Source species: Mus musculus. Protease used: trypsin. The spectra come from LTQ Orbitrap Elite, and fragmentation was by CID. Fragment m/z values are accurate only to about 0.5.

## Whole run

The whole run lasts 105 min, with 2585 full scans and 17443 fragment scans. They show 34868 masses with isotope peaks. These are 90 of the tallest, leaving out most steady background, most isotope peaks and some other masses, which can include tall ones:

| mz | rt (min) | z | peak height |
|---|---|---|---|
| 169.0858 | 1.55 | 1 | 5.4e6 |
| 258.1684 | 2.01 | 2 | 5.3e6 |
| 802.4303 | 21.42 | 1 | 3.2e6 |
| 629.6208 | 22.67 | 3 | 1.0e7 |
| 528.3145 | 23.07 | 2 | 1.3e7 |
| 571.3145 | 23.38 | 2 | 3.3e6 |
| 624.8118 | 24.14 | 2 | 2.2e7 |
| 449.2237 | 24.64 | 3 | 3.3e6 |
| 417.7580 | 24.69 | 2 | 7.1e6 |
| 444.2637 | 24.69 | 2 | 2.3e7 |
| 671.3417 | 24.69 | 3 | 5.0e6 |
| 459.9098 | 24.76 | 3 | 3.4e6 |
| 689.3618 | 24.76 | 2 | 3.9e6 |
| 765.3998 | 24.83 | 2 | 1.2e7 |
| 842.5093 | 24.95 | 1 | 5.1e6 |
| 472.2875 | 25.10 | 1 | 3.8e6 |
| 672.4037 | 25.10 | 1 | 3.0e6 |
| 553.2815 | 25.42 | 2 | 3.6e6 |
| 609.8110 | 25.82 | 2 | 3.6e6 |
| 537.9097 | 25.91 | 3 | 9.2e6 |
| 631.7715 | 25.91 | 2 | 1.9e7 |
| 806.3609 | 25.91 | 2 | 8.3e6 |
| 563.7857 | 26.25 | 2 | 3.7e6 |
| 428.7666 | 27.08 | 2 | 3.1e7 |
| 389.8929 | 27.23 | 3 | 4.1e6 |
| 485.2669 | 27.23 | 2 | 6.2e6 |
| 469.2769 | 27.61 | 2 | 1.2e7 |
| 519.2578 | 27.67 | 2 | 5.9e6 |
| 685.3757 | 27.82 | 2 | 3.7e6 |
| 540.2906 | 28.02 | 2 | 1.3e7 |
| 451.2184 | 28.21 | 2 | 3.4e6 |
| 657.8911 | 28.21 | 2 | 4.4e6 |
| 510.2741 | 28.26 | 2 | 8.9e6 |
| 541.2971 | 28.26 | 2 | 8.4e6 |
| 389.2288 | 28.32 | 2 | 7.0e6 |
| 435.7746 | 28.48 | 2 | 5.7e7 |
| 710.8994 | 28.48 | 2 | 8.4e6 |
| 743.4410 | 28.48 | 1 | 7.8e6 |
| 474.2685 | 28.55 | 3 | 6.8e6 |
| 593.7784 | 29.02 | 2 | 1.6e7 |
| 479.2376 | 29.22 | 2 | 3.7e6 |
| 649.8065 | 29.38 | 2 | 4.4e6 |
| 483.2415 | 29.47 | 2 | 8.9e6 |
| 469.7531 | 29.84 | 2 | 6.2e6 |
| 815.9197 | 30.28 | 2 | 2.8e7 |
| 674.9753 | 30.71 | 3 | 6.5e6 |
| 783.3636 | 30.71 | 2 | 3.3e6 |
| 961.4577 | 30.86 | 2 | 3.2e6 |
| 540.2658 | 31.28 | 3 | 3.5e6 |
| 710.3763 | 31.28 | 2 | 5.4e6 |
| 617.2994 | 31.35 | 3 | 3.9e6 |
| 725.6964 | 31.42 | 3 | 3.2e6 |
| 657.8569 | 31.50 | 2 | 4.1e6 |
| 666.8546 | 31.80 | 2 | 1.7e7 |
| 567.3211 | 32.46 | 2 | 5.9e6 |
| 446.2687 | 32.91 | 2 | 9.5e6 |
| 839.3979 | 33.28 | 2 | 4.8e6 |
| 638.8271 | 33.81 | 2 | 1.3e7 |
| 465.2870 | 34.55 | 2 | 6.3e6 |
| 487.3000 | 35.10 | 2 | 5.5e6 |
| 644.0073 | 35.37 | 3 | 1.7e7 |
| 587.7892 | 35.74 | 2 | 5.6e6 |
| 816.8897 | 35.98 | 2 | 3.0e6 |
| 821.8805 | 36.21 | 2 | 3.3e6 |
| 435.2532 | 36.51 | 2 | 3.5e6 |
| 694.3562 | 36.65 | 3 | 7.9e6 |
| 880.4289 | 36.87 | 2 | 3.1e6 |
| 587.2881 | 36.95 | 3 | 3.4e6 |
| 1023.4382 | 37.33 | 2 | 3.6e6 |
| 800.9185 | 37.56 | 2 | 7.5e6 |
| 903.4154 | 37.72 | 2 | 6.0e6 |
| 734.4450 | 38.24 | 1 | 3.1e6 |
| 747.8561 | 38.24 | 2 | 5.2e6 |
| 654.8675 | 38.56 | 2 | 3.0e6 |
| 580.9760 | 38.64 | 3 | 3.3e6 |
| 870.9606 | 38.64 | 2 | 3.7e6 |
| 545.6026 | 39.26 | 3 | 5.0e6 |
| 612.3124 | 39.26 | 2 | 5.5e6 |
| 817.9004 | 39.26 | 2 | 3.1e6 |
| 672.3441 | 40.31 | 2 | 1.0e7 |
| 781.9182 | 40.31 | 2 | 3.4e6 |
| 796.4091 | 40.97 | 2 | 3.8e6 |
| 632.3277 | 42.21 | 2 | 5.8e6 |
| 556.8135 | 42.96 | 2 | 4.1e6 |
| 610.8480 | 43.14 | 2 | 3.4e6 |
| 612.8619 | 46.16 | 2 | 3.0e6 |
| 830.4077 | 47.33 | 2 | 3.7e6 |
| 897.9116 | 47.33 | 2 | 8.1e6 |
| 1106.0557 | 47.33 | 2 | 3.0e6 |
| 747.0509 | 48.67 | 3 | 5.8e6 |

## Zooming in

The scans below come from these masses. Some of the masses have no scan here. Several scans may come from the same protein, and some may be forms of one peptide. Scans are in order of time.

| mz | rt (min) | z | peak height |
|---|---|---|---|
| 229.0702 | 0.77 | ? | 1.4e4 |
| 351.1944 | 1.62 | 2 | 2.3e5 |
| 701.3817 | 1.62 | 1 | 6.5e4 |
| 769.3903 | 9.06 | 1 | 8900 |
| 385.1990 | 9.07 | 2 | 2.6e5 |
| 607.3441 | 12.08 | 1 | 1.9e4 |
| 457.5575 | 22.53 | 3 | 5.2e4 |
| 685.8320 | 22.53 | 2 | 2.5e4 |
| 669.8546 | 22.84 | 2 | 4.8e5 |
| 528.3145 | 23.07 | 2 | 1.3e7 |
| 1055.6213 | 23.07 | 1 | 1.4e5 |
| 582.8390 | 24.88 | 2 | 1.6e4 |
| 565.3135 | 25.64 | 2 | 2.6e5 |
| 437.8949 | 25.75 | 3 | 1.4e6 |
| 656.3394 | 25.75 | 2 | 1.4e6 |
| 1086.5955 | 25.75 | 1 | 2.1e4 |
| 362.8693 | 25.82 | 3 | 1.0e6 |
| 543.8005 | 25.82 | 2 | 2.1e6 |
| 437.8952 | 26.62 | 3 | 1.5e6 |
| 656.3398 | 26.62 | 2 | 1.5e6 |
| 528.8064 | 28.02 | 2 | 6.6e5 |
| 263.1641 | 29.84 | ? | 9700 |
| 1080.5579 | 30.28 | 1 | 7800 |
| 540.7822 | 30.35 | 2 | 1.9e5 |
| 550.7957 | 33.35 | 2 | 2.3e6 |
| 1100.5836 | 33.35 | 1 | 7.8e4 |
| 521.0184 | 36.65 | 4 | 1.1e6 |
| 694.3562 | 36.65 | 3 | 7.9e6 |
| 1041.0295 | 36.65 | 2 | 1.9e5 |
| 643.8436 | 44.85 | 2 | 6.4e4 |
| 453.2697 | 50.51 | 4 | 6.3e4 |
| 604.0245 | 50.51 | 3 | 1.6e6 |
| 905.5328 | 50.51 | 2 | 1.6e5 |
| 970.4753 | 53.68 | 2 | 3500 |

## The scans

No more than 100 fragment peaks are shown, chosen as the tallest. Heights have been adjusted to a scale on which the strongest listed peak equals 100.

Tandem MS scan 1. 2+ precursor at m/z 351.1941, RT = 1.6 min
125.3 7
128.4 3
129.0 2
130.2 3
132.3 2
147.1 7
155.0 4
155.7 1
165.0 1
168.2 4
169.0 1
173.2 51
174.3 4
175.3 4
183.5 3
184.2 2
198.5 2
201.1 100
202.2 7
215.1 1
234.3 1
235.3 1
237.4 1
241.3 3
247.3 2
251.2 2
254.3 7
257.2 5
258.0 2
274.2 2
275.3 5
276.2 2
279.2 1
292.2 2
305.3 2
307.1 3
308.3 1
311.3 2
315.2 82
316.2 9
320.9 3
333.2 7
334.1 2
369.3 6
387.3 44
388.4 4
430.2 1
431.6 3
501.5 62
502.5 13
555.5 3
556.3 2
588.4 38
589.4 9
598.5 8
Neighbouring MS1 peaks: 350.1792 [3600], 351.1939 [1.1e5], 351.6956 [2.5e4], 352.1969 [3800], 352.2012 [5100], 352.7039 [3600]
Ion assignments: 147.1 is y1 +K; 315.2 is y3 +PA; 501.5 is y5 +AD; 588.4 is y6 +S; 201.1 is b2 +IS; 387.3 is b4 +AD; 555.5 is b6 +PA; 130.2 is y1-NH3; 254.3 is b3-H2O; 369.3 is b4-H2O; 173.2 is a2; 388.4 is b4 iso1; 502.5 is y5 iso1; 589.4 is y6 iso1
Shortlist:
#1 ISADPAK (95%)

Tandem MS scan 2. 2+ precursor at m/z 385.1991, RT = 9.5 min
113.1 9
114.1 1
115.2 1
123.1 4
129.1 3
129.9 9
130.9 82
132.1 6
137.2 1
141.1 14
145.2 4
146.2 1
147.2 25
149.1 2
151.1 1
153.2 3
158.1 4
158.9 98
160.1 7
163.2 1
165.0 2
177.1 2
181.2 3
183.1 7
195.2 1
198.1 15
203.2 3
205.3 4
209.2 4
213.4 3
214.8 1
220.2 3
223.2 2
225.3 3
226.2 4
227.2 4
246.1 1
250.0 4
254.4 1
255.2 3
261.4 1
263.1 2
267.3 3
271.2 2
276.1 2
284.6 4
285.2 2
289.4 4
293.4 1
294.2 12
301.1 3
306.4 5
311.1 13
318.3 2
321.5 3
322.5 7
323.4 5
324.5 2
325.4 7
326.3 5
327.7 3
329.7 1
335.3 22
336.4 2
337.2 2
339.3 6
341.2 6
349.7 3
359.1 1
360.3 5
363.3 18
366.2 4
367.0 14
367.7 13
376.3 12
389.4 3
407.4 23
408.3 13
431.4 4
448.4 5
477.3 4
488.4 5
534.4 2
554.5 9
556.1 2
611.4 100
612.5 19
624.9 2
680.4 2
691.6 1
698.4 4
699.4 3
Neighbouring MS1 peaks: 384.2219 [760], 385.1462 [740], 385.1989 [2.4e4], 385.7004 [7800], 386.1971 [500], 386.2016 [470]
Ion assignments: 147.2 is y1 +K; 294.2 is y2 +M(ox); 407.4 is y3 +L; 554.5 is y4 +F; 611.4 is y5 +G; 698.4 is y6 +S; 363.3 is b4; 680.4 is y6-H2O; 141.1 is b2-H2O; 198.1 is b3-H2O; 335.3 is a4; 376.3 is precursor-H2O^2; 612.5 is y5 iso1
Shortlist:
#1 ASGFLM(ox)K (99%)

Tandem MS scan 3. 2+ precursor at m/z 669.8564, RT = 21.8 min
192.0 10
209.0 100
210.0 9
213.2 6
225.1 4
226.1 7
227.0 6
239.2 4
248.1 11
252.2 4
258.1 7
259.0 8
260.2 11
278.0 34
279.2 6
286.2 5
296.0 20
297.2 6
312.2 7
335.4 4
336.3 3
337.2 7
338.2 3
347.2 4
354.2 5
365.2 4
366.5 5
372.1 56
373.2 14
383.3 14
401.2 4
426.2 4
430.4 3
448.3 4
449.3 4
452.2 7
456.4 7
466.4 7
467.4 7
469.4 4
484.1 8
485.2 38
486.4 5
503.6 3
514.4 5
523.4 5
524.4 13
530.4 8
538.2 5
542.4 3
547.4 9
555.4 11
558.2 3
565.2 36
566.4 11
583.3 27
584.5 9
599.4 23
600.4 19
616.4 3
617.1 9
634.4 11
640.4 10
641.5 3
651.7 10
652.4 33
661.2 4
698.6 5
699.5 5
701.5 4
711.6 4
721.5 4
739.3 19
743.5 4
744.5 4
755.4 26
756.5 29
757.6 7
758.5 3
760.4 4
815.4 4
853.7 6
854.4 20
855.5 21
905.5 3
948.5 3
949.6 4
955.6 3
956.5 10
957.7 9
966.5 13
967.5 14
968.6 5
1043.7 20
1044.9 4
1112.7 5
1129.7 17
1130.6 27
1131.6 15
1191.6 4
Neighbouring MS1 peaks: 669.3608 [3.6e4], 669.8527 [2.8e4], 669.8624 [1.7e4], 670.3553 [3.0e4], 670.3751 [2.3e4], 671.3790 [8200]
Ion assignments: 372.1 is y3 +PQK; 485.2 is y4 +L; 699.5 is y6 +VN(deam); 756.5 is y7 +G; 855.5 is y8 +V; 956.5 is y9 +T; 1043.7 is y10 +S; 1130.6 is y11 +S; 634.4 is y12^2 +H; 209.0 is b2 +AH; 296.0 is b3 +S; 383.3 is b4 +S; 484.1 is b5 +T; 583.3 is b6 +V; 640.4 is b7 +G; 739.3 is b8 +V; 854.4 is b9 +N(deam); 967.5 is b10 +L; 258.1 is y2-NH3; 354.2 is y3-H2O; 278.0 is b3-H2O; 365.2 is b4-H2O; 565.2 is b6-H2O; 721.5 is b8-H2O; 373.2 is y3 iso1; 641.5 is b7 iso1; 757.6 is y7 iso1; 968.6 is b10 iso1; 1044.9 is y10 iso1; 1131.6 is y11 iso1
Shortlist:
#1 AHSSTVGVN(deam)LPQK (70%)
#2 AHSSTVGVNLPQ(deam)K (25%)
The fragments leave the site open.

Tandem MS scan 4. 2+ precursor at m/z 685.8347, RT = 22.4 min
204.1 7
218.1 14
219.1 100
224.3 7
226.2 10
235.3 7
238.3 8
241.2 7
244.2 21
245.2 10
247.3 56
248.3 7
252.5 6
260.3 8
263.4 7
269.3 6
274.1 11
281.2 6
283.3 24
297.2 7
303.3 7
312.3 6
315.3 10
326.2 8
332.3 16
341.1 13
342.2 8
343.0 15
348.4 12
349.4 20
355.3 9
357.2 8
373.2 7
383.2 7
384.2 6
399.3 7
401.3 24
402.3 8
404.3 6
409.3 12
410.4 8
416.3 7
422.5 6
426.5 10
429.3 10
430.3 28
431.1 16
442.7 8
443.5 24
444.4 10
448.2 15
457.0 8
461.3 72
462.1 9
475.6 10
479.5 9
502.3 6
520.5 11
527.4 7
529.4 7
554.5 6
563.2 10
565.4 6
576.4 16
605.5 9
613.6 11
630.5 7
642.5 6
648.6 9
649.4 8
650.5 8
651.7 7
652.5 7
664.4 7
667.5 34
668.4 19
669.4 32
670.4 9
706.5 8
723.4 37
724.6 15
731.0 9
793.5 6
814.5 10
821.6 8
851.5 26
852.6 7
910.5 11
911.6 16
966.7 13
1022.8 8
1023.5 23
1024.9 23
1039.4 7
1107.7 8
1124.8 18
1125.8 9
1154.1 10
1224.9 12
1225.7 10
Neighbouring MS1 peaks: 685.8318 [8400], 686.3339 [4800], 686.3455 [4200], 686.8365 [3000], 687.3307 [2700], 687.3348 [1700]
Ion assignments: 332.3 is y3 +NAK; 461.3 is y4 +E; 576.4 is y5 +D; 723.4 is y6 +F; 851.5 is y7 +K; 426.5 is y7^2; 1023.5 is y9 +GD; 247.3 is b2 +FV; 348.4 is b3 +T; 910.5 is b8; 502.3 is b5-H2O; 630.5 is b6-H2O; 219.1 is a2; 520.5 is b5 or b9^2; 724.6 is y6 iso1; 852.6 is y7 iso1
Shortlist:
#1 FVTGDKFDENAK (99%)

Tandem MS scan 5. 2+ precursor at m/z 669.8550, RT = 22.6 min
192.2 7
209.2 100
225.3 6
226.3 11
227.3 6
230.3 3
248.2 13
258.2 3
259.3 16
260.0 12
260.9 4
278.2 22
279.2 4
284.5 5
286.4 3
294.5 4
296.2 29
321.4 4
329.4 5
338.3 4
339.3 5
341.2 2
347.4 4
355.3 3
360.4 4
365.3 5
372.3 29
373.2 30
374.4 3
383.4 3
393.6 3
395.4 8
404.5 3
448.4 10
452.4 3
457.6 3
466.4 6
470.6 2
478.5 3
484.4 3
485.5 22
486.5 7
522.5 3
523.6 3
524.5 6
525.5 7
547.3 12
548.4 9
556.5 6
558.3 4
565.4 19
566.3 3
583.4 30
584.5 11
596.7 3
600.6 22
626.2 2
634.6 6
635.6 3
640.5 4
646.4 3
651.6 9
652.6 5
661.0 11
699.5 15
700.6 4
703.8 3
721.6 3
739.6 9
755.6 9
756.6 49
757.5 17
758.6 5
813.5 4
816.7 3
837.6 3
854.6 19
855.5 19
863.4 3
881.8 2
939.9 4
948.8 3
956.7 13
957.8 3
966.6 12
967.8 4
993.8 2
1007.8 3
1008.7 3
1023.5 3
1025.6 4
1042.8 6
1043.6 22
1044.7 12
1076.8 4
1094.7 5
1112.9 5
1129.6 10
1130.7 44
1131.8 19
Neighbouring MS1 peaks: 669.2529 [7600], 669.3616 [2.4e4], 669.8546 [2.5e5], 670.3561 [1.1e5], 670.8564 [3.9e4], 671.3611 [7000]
Ion assignments: 372.3 is y3 +PQK; 485.5 is y4 +L; 600.6 is y5 +N(deam); 699.5 is y6 +V; 756.6 is y7 +G; 956.7 is y9 +TV; 1043.6 is y10 +S; 1130.7 is y11 +S; 209.2 is b2 +AH; 296.2 is b3 +S; 383.4 is b4 +S; 583.4 is b6 +TV; 640.5 is b7 +G; 854.6 is b9 +VN(deam); 1025.6 is y10-H2O; 278.2 is b3-H2O; 365.3 is b4-H2O; 466.4 is b5-H2O; 565.4 is b6-H2O; 739.6 is b8 or y7-NH3; 661.0 is precursor-H2O^2; 486.5 is y4 iso1; 566.3 is b6-H2O iso1; 584.5 is b6 iso1; 700.6 is y6 iso1; 757.5 is y7 iso1; 957.8 is y9 iso1; 1044.7 is y10 iso1; 1131.8 is y11 iso1
Shortlist:
#1 AHSSTVGVN(deam)LPQK (55%)
#2 AHSSTVGVNLPQ(deam)K (40%)
The fragments leave the site open.

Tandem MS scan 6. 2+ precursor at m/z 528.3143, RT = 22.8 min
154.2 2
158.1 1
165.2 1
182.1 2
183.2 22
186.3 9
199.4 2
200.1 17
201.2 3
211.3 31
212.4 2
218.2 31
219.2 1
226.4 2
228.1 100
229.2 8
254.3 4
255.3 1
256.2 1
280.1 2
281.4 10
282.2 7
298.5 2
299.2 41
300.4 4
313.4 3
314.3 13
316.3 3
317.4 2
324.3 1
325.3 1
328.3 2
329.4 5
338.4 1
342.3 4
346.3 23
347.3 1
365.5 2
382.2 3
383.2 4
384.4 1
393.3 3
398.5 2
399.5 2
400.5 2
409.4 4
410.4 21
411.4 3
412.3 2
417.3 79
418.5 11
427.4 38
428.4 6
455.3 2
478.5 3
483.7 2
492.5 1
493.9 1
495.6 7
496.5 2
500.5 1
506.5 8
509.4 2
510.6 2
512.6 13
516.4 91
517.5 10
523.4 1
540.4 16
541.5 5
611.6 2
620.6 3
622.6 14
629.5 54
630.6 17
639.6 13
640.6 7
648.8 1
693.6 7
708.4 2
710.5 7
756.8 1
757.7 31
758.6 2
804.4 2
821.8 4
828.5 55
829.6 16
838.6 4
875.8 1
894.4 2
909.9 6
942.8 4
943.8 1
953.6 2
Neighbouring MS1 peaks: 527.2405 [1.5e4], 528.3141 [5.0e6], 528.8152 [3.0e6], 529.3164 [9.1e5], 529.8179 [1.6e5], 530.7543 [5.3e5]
Ion assignments: 218.2 is y2 +AK; 346.3 is y3 +Q; 417.3 is y4 +A; 516.4 is y5 +V; 629.5 is y6 +I; 757.7 is y7 +Q; 828.5 is y8 +A; 228.1 is b2 +IN; 299.2 is b3 +A; 427.4 is b4 +Q; 540.4 is b5 +I; 639.6 is b6 +V; 710.5 is b7 +A; 838.6 is b8 +Q; 211.3 is b2-NH3; 281.4 is b3-H2O; 409.4 is b4-H2O; 410.4 is b4-NH3; 622.6 is b6-NH3; 200.1 is a2 or y2-H2O; 411.4 is b4-NH3 iso1; 418.5 is y4 iso1; 428.4 is b4 iso1; 517.5 is y5 iso1; 541.5 is b5 iso1; 630.6 is y6 iso1; 640.6 is b6 iso1; 758.6 is y7 iso1; 829.6 is y8 iso1
Shortlist:
#1 INAQIVAQAK (99%)

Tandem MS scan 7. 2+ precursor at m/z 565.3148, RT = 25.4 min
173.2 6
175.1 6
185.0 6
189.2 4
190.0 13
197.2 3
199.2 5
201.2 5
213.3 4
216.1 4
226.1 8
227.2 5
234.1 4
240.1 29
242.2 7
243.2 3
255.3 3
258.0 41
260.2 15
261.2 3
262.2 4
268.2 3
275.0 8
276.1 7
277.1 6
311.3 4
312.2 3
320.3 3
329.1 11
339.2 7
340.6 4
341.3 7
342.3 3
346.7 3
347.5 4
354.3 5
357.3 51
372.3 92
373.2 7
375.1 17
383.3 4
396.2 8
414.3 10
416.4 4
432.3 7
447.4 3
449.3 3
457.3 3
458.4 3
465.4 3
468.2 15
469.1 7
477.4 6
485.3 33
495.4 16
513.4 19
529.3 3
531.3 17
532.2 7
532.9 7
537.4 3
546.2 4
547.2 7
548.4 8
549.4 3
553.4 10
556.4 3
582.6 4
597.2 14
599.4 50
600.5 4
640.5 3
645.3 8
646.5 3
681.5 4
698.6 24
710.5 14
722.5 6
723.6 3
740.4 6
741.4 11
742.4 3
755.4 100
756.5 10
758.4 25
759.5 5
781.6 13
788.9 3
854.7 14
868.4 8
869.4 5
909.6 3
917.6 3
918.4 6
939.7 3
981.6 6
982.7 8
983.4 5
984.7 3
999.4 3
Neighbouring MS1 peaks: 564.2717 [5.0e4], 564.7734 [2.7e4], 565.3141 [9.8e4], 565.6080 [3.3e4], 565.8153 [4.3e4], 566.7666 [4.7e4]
Ion assignments: 372.3 is y3 +PQK; 485.3 is y4 +L; 599.4 is y5 +N; 698.6 is y6 +V; 755.4 is y7 +G; 854.7 is y8 +V; 175.1 is b2 +SS; 375.1 is b4 +TV; 432.3 is b5 +G; 531.3 is b6 +V; 645.3 is b7 +N; 758.4 is b8 +L; 468.2 is y4-NH3; 357.3 is b4-H2O; 414.3 is b5-H2O; 741.4 is b8-NH3; 373.2 is y3 iso1; 532.2 is b6 iso1; 600.5 is y5 iso1; 646.5 is b7 iso1; 742.4 is b8-NH3 iso1; 756.5 is y7 iso1; 759.5 is b8 iso1
Shortlist:
#1 SSTVGVNLPQK (99%)

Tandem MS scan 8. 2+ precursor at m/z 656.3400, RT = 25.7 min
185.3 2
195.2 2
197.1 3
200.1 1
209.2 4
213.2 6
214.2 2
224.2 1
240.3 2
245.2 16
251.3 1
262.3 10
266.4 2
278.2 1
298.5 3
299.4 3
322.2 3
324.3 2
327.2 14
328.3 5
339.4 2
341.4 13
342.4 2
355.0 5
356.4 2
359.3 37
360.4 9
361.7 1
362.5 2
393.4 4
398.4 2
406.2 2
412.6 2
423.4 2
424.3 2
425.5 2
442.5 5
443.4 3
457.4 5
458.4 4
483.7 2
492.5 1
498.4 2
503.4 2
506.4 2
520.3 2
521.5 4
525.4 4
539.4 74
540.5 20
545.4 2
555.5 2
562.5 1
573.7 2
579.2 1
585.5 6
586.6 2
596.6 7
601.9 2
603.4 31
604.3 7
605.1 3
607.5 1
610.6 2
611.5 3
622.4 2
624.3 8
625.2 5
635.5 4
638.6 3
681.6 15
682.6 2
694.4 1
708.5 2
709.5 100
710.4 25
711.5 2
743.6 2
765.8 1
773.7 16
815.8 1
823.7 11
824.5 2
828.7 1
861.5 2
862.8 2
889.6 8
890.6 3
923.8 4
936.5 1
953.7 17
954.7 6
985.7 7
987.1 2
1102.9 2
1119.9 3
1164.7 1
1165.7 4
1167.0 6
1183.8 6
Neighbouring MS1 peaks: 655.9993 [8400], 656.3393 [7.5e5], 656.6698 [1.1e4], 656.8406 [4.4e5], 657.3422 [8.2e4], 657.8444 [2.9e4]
Ion assignments: 262.3 is y2 +DK; 359.3 is y3 +P; 506.4 is y4 +M(ox); 603.4 is y5 +P; 773.7 is y7 +GI; 327.2 is b3 +LGR; 539.4 is b5 +PD; 596.6 is b6 +G; 709.5 is b7 +I; 953.7 is b9 +PM(ox); 1165.7 is b11 +PD; 245.2 is y2-NH3; 341.4 is y3-H2O; 406.2 is b4-H2O; 521.5 is b5-H2O; 681.6 is a7; 360.4 is y3 iso1; 540.5 is b5 iso1; 604.3 is y5 iso1; 710.4 is b7 iso1; 954.7 is b9 iso1
Shortlist:
#1 LGRPDGIPM(ox)PDK (99%)

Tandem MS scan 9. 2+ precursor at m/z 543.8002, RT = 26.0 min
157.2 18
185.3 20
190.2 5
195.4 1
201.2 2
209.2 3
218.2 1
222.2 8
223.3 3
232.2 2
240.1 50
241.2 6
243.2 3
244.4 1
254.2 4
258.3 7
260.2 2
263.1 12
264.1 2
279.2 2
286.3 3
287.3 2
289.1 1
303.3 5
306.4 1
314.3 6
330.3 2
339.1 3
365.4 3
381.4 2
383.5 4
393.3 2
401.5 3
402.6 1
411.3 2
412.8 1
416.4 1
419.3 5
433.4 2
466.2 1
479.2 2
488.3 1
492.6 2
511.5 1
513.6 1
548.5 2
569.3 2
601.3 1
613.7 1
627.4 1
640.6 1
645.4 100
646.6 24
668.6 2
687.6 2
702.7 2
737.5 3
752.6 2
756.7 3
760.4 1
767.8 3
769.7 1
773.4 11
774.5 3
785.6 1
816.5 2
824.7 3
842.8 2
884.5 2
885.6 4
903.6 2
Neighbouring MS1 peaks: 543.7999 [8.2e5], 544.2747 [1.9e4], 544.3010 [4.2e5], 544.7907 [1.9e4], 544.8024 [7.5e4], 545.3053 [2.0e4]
Ion assignments: 263.1 is y2 +PF; 419.3 is y3 +R; 548.5 is y4 +E; 645.4 is y5 +P; 773.4 is y6 +K; 185.3 is b2 +AL; 668.6 is b6; 824.7 is b7 +R; 885.6 is y7-NH3; 157.2 is a2; 286.3 is a3; 646.6 is y5 iso1; 774.5 is y6 iso1
Shortlist:
#1 ALEKPERPF (99%)

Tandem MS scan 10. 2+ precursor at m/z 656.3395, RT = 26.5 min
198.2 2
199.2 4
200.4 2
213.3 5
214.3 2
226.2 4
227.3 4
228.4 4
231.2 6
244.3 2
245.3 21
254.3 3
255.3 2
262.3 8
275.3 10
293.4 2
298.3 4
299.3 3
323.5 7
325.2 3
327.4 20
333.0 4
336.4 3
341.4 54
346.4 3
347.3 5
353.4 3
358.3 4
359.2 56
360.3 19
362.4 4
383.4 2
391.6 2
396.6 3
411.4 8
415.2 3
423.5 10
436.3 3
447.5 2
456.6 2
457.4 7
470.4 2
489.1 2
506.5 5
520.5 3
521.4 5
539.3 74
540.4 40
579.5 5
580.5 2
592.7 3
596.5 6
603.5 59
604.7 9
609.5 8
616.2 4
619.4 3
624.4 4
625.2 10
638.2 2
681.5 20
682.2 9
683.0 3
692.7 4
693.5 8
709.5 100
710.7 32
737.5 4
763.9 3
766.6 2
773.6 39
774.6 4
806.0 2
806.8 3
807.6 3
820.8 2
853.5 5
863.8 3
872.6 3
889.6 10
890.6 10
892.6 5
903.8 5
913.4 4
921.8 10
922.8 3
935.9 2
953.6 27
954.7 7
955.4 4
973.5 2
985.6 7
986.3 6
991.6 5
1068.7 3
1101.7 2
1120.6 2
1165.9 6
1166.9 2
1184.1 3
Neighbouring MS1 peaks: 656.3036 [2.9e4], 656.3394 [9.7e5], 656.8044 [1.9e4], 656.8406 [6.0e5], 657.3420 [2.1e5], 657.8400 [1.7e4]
Same precursor as scan 8. Recurring here: that scan's b6, b7, b9, y2, y3, y4, y5 and y7.
Ion assignments: 262.3 is y2 +DK; 359.2 is y3 +P; 506.5 is y4 +M(ox); 603.5 is y5 +P; 773.6 is y7 +GI; 985.6 is y9 +PD; 327.4 is b3 +LGR; 539.3 is b5 +PD; 596.5 is b6 +G; 709.5 is b7 +I; 953.6 is b9 +PM(ox); 244.3 is y2-H2O; 245.3 is y2-NH3; 521.4 is b5-H2O; 579.5 is b6-NH3; 681.5 is a7; 360.3 is y3 iso1; 580.5 is b6-NH3 iso1; 604.7 is y5 iso1; 710.7 is b7 iso1; 774.6 is y7 iso1; 954.7 is b9 iso1
Shortlist:
#1 LGRPDGIPM(ox)PDK (99%)

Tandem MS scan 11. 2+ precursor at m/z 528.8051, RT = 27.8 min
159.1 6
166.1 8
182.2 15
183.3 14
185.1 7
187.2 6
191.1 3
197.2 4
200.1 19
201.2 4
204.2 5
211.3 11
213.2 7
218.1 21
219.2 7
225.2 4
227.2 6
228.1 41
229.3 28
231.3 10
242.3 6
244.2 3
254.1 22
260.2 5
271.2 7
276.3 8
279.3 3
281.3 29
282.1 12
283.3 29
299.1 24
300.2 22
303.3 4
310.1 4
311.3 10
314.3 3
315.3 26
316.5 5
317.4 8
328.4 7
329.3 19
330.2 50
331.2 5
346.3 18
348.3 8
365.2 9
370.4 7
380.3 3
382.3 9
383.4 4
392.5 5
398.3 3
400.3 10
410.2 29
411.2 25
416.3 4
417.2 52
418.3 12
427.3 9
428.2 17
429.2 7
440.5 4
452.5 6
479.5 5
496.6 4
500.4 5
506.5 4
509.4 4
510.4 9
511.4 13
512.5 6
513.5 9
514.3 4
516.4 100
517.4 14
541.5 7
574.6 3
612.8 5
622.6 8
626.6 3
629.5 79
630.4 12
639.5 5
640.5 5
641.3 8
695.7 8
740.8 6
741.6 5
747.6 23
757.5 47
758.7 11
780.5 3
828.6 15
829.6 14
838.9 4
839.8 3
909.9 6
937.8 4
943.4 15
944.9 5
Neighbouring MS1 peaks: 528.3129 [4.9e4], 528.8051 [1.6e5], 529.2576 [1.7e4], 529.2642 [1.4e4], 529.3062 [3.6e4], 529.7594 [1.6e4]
Relative to scan 6, this peptide measures about 0.98 Da heavier. Recurring here: that scan's y2, y3, y4, y5, y6, y7 and y8.
Ion assignments: 218.1 is y2 +AK; 346.3 is y3 +Q; 417.2 is y4 +A; 516.4 is y5 +V; 629.5 is y6 +I; 315.3 is y6^2; 757.5 is y7 +Q; 828.6 is y8 +A; 943.4 is y9 +N(deam); 428.2 is b4; 541.5 is b5 +I; 329.3 is y3-NH3; 211.3 is b2-H2O; 283.3 is b3-NH3; 410.2 is b4-H2O; 400.3 is a4 or y4-NH3; 418.3 is y4 iso1; 517.4 is y5 iso1; 630.4 is y6 iso1
Shortlist:
#1 IN(deam)AQIVAQAK (55%)
#2 INAQ(deam)IVAQAK (40%)
The fragments leave the site open.

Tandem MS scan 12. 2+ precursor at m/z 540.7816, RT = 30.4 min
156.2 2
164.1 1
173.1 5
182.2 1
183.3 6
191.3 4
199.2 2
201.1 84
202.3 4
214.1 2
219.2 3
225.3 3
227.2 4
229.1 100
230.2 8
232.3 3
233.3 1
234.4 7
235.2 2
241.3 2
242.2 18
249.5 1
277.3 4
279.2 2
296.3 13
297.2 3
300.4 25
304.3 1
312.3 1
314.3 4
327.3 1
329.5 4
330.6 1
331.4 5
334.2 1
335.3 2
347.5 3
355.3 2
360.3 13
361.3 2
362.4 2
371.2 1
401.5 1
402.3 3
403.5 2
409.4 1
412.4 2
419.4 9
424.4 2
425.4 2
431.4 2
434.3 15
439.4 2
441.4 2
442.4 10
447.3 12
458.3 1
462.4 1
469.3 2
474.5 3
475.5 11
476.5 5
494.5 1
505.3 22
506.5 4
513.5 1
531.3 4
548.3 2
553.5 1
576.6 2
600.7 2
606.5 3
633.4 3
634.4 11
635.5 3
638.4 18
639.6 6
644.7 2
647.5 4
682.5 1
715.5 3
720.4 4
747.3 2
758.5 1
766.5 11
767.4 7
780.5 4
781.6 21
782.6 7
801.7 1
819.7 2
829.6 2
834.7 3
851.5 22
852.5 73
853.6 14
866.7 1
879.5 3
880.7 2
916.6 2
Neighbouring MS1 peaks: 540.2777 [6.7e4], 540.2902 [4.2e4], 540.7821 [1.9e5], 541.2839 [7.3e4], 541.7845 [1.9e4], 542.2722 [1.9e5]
Ion assignments: 234.4 is y2 +SK; 434.3 is y4 +SL; 505.3 is y5 +A; 634.4 is y6 +Q(deam); 781.6 is y7 +F; 852.5 is y8 +A; 229.1 is b2 +VE; 300.4 is b3 +A; 447.3 is b4 +F; 916.6 is b9-H2O; 201.1 is a2; 419.4 is a4; 506.5 is y5 iso1; 635.5 is y6 iso1; 782.6 is y7 iso1; 853.6 is y8 iso1
Shortlist:
#1 VEAFQ(deam)ASLSK (99%)

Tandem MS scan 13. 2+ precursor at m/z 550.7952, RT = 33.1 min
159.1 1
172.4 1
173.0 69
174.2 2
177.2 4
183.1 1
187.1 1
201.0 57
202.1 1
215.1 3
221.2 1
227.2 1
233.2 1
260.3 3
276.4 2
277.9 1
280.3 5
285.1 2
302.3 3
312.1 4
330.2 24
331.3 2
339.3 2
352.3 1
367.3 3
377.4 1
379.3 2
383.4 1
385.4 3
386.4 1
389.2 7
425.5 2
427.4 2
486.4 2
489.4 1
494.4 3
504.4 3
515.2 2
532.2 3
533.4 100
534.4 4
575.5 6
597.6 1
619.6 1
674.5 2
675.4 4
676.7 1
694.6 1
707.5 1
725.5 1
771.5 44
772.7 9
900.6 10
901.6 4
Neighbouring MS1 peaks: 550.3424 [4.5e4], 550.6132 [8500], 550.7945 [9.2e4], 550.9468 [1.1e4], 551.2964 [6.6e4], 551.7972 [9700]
Ion assignments: 260.3 is y2 +LK; 389.2 is y3 +E; 504.4 is y4 +D; 575.5 is y5 +A; 771.5 is y7 +PV; 900.6 is y8 +E; 201.0 is b2 +SL; 330.2 is b3 +E; 427.4 is b4 +P; 486.4 is y4-H2O; 312.1 is b3-H2O; 173.0 is a2; 302.3 is a3; 901.6 is y8 iso1
Shortlist:
#1 SLEPVADELK (99%)

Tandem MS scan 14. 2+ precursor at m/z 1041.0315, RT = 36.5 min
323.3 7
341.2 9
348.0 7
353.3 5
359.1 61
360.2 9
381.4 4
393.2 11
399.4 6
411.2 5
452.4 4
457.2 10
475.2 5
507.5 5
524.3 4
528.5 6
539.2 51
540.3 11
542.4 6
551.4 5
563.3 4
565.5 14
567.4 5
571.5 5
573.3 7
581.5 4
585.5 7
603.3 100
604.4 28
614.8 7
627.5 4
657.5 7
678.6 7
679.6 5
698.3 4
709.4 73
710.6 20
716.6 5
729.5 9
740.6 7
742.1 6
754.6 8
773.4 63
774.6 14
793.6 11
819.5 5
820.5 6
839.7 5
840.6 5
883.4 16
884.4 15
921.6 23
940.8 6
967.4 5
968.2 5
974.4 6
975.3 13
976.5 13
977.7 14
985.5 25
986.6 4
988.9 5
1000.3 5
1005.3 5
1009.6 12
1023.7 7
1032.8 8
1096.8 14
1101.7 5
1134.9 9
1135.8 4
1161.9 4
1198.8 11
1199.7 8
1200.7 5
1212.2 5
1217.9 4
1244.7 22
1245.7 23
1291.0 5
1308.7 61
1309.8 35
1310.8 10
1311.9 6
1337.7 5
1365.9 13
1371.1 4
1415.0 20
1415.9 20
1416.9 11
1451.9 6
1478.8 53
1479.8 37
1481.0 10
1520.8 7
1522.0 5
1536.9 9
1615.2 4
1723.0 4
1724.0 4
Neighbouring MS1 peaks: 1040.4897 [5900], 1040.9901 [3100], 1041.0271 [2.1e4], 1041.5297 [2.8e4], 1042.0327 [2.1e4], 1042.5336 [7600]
Relative to scan 8, the neutral mass is about 769.38 Da heavier. Recurring here: scan 8's y3, y5 and y7. Moved by the same mass: that scan's b5 to 1308.7 (b12 here), b7 to 1478.8 (b14 here).
Ion assignments: 359.1 is y3 +PDK; 603.3 is y5 +PM(ox); 773.4 is y7 +GI; 985.5 is y9 +PD; 571.5 is y10^2 +R; 1198.8 is y11 +G; 399.4 is b4; 883.4 is b8; 1308.7 is b12; 1478.8 is b14 +GI; 341.2 is y3-H2O; 698.3 is y6-H2O; 967.4 is y9-H2O; 381.4 is b4-H2O; 1337.7 is a13; 360.2 is y3 iso1; 604.4 is y5 iso1; 986.6 is y9 iso1; 1199.7 is y11 iso1; 1309.8 is b12 iso1; 1479.8 is b14 iso1
Shortlist:
#1 SVVLM(ox)SHLGRPDGIPM(ox)PDK (99%)

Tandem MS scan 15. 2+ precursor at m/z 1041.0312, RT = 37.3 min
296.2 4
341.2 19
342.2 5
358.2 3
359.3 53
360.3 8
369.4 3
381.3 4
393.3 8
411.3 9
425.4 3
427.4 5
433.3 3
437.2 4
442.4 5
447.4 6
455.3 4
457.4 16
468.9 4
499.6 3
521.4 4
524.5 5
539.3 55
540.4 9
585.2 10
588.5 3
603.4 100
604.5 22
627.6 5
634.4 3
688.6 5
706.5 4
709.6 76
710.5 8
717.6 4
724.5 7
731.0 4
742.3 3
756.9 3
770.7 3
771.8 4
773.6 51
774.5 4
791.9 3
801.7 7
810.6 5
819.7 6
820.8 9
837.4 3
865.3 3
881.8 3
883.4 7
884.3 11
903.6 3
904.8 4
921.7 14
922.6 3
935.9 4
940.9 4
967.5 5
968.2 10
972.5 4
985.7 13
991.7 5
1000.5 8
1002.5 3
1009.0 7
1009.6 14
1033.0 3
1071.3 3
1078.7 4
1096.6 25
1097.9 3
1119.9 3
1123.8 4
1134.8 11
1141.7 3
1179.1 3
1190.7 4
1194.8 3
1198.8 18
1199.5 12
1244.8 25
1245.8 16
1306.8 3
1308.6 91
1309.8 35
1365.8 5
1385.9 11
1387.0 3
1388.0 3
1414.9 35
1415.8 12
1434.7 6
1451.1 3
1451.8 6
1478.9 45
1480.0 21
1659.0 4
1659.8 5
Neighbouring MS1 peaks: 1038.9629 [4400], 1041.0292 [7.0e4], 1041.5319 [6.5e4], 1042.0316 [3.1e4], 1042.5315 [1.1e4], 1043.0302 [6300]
The same precursor as scan 14. Shared peaks include that scan's b12, b14, y3, y5, y7, y9 and y11.
Ion assignments: 359.3 is y3 +PDK; 603.4 is y5 +PM(ox); 773.6 is y7 +GI; 985.7 is y9 +PD; 1141.7 is y10 +R; 1198.8 is y11 +G; 770.7 is b7; 1096.6 is b10 +LGR; 1308.6 is b12 +PD; 1365.8 is b13 +G; 1478.9 is b14 +I; 968.2 is b18^2; 341.2 is y3-H2O; 967.5 is y9-H2O; 1123.8 is y10-H2O; 381.3 is b4-H2O; 1078.7 is b10-H2O; 360.3 is y3 iso1; 604.5 is y5 iso1; 774.5 is y7 iso1; 1309.8 is b12 iso1; 1480.0 is b14 iso1
Shortlist:
#1 SVVLM(ox)SHLGRPDGIPM(ox)PDK (99%)

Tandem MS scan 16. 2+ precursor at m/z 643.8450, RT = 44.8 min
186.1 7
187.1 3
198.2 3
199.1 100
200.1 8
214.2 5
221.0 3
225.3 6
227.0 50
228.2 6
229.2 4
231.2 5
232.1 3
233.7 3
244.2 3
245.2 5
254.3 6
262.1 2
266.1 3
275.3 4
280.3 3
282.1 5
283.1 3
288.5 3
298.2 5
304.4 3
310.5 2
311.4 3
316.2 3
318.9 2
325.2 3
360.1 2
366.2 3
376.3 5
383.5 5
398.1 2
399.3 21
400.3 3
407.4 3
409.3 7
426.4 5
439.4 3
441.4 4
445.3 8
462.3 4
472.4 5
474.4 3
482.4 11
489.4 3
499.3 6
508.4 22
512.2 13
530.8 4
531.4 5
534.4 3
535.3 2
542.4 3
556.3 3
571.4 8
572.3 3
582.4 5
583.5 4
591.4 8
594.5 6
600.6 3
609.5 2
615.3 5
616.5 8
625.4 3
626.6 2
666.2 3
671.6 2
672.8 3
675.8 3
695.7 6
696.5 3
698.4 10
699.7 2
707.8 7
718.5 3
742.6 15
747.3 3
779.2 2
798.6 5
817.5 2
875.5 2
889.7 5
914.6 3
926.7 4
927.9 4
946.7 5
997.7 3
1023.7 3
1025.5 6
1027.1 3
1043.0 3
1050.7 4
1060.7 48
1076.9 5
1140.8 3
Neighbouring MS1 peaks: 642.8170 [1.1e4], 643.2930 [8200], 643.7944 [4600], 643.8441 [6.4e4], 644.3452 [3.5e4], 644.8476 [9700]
Ion assignments: 407.4 is y3 +FLK; 508.4 is y4 +T; 671.6 is y5 +Y; 742.6 is y6 +A; 889.7 is y7 +M(ox); 445.3 is y7^2; 946.7 is y8 +G; 1060.7 is y10 +GG; 616.5 is b7; 1140.8 is b11
Shortlist:
#1 IIGGGM(ox)AYTFLK (99%)

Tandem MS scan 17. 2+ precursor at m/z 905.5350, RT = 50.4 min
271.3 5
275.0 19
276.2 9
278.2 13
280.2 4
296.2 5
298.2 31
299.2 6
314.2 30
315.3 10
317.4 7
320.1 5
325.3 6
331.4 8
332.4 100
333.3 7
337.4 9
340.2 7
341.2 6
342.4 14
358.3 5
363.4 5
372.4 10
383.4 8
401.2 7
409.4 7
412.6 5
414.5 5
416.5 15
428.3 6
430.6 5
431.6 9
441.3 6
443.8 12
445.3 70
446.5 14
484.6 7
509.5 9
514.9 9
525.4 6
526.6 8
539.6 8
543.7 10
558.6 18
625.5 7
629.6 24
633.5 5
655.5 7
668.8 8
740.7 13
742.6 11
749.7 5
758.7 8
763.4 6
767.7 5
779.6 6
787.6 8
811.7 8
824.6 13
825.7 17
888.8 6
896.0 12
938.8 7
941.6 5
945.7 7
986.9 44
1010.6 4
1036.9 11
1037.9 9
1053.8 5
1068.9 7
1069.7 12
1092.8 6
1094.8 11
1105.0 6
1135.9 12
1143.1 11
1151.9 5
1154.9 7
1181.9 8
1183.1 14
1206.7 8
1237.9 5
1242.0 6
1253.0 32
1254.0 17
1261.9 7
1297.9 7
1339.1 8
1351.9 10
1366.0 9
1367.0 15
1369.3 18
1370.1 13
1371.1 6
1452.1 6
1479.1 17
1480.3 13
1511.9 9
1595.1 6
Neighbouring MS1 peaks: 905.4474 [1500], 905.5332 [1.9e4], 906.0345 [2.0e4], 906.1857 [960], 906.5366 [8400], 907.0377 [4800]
Compared with scan 9, this peptide measures about 723.47 Da heavier. The peaks in common include that scan's b7. Shifted by that mass: that scan's y2 to 986.9 (y10 here), y3 to 1143.1 (y11 here).
Ion assignments: 332.4 is y4; 445.3 is y5 +L; 558.6 is y6 +I; 629.6 is y7 +A; 742.6 is y8 +L; 986.9 is y10 +PF; 1143.1 is y11 +R; 314.2 is b3 +ALE; 539.6 is b5 +KP; 824.6 is b7 +ER; 1068.9 is b9 +PF; 1181.9 is b10 +L; 1253.0 is b11 +A; 1366.0 is b12 +I; 1479.1 is b13 +L; 1351.9 is y13-NH3; 414.5 is a4; 446.5 is y5 iso1; 1254.0 is b11 iso1; 1480.3 is b13 iso1
Shortlist:
#1 ALEKPERPFLAILGGAK (99%)

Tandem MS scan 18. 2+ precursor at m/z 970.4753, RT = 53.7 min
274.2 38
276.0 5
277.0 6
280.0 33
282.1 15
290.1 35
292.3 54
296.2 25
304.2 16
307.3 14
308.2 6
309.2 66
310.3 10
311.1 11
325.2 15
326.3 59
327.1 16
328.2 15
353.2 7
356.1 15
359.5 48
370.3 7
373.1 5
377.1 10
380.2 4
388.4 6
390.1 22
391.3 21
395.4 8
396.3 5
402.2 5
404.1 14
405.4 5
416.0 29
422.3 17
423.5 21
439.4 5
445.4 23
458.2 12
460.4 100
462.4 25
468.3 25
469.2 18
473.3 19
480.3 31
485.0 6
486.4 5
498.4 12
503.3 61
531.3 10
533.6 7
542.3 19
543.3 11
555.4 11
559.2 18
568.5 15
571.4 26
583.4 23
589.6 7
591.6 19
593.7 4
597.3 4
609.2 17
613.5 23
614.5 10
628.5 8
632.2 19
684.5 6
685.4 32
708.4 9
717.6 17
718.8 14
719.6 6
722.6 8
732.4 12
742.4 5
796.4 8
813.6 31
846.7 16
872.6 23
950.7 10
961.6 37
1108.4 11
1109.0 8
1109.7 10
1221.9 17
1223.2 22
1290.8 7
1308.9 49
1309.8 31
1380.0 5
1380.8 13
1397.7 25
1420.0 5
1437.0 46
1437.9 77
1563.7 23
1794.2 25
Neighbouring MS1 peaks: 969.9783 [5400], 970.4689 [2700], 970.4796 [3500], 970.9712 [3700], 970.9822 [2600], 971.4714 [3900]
Ion assignments: 359.5 is y3 +IVK; 460.4 is y4 +T; 531.3 is y5 +A; 717.6 is y7 +EG; 846.7 is y8 +E; 961.6 is y9 +D; 1221.9 is y11 +LF; 1308.9 is y12 +S; 1380.0 is y13 +A; 1437.0 is y14 +G; 390.1 is b3 +NM(ox)Q; 503.3 is b4 +I; 571.4 is y6-NH3; 1290.8 is y12-H2O; 1420.0 is y14-NH3; 373.1 is b3-NH3; 486.4 is b4-NH3; 542.3 is b5-H2O; 613.5 is b6-H2O; 813.6 is b8-H2O; 1563.7 is b15-NH3; 950.7 is a9; 1380.8 is a13; 1309.8 is y12 iso1
Shortlist:
#1 NM(ox)QIGASLFDEEGATIVK at M+1 (75%)
#2 N(deam)M(ox)QIGASLFDEEGATIVK (5%)
#3 something unlisted (20%)
The 1 Da shift has two readings: isotope or deamidation.

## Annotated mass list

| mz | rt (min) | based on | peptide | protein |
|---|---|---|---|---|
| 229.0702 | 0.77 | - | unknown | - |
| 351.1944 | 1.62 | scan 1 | ISADPAK | Pgk2 |
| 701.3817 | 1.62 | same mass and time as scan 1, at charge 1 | ISADPAK | Pgk2 |
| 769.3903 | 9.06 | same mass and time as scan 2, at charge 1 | ASGFLM(ox)K | Pgk2 |
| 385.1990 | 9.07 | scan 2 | ASGFLM(ox)K | Pgk2 |
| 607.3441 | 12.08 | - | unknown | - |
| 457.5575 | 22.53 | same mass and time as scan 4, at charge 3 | FVTGDKFDENAK | Pgk2 |
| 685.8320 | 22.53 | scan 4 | FVTGDKFDENAK | Pgk2 |
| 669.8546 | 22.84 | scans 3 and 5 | AHSSTVGVN(deam)LPQK (site uncertain) | Pgk2 |
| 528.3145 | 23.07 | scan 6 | INAQIVAQAK | Pgk2 |
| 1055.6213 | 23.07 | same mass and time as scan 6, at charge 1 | INAQIVAQAK | Pgk2 |
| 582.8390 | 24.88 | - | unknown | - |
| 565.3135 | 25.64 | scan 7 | SSTVGVNLPQK | Pgk2 |
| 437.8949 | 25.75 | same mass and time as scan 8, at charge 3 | LGRPDGIPM(ox)PDK | Pgk2 |
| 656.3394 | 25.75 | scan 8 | LGRPDGIPM(ox)PDK | Pgk2 |
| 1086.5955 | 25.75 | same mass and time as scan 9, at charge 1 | ALEKPERPF | Pgk2 |
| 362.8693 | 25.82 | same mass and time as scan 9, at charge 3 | ALEKPERPF | Pgk2 |
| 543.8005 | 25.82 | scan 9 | ALEKPERPF | Pgk2 |
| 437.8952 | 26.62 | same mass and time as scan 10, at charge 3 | LGRPDGIPM(ox)PDK | Pgk2 |
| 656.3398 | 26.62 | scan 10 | LGRPDGIPM(ox)PDK | Pgk2 |
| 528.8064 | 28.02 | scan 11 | IN(deam)AQIVAQAK (site uncertain) | Pgk2 |
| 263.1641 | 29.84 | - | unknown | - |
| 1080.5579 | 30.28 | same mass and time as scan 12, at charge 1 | VEAFQ(deam)ASLSK | Pgk2 |
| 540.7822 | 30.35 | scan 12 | VEAFQ(deam)ASLSK | Pgk2 |
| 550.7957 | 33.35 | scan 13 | SLEPVADELK | Pgk2 |
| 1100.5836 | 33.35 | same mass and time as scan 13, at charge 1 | SLEPVADELK | Pgk2 |
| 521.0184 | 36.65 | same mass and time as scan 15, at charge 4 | SVVLM(ox)SHLGRPDGIPM(ox)PDK | Pgk2 |
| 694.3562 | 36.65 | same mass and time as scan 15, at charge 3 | SVVLM(ox)SHLGRPDGIPM(ox)PDK | Pgk2 |
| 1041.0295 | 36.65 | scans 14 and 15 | SVVLM(ox)SHLGRPDGIPM(ox)PDK | Pgk2 |
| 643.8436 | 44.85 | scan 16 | IIGGGM(ox)AYTFLK | Pgk2 |
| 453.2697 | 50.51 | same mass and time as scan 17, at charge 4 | ALEKPERPFLAILGGAK | Pgk2 |
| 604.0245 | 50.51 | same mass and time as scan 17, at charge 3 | ALEKPERPFLAILGGAK | Pgk2 |
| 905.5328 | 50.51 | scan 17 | ALEKPERPFLAILGGAK | Pgk2 |
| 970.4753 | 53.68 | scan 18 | NM(ox)QIGASLFDEEGATIVK at M+1 (uncertain) | Pgk2, if the peptide is right |

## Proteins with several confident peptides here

- Scans 1, 2, 3, 4, 5, 6, 7, 8, 9, 10, 11, 12, 13, 14, 15, 16 and 17: 13 peptides of Phosphoglycerate kinase 2 (Pgk2, P09041). These scans cover residues 57-75, 77-86, 140-156, 172-191, 200-216, 235-246, 286-297 and 323-332 of its 417 residues. Scan 18 may belong here too.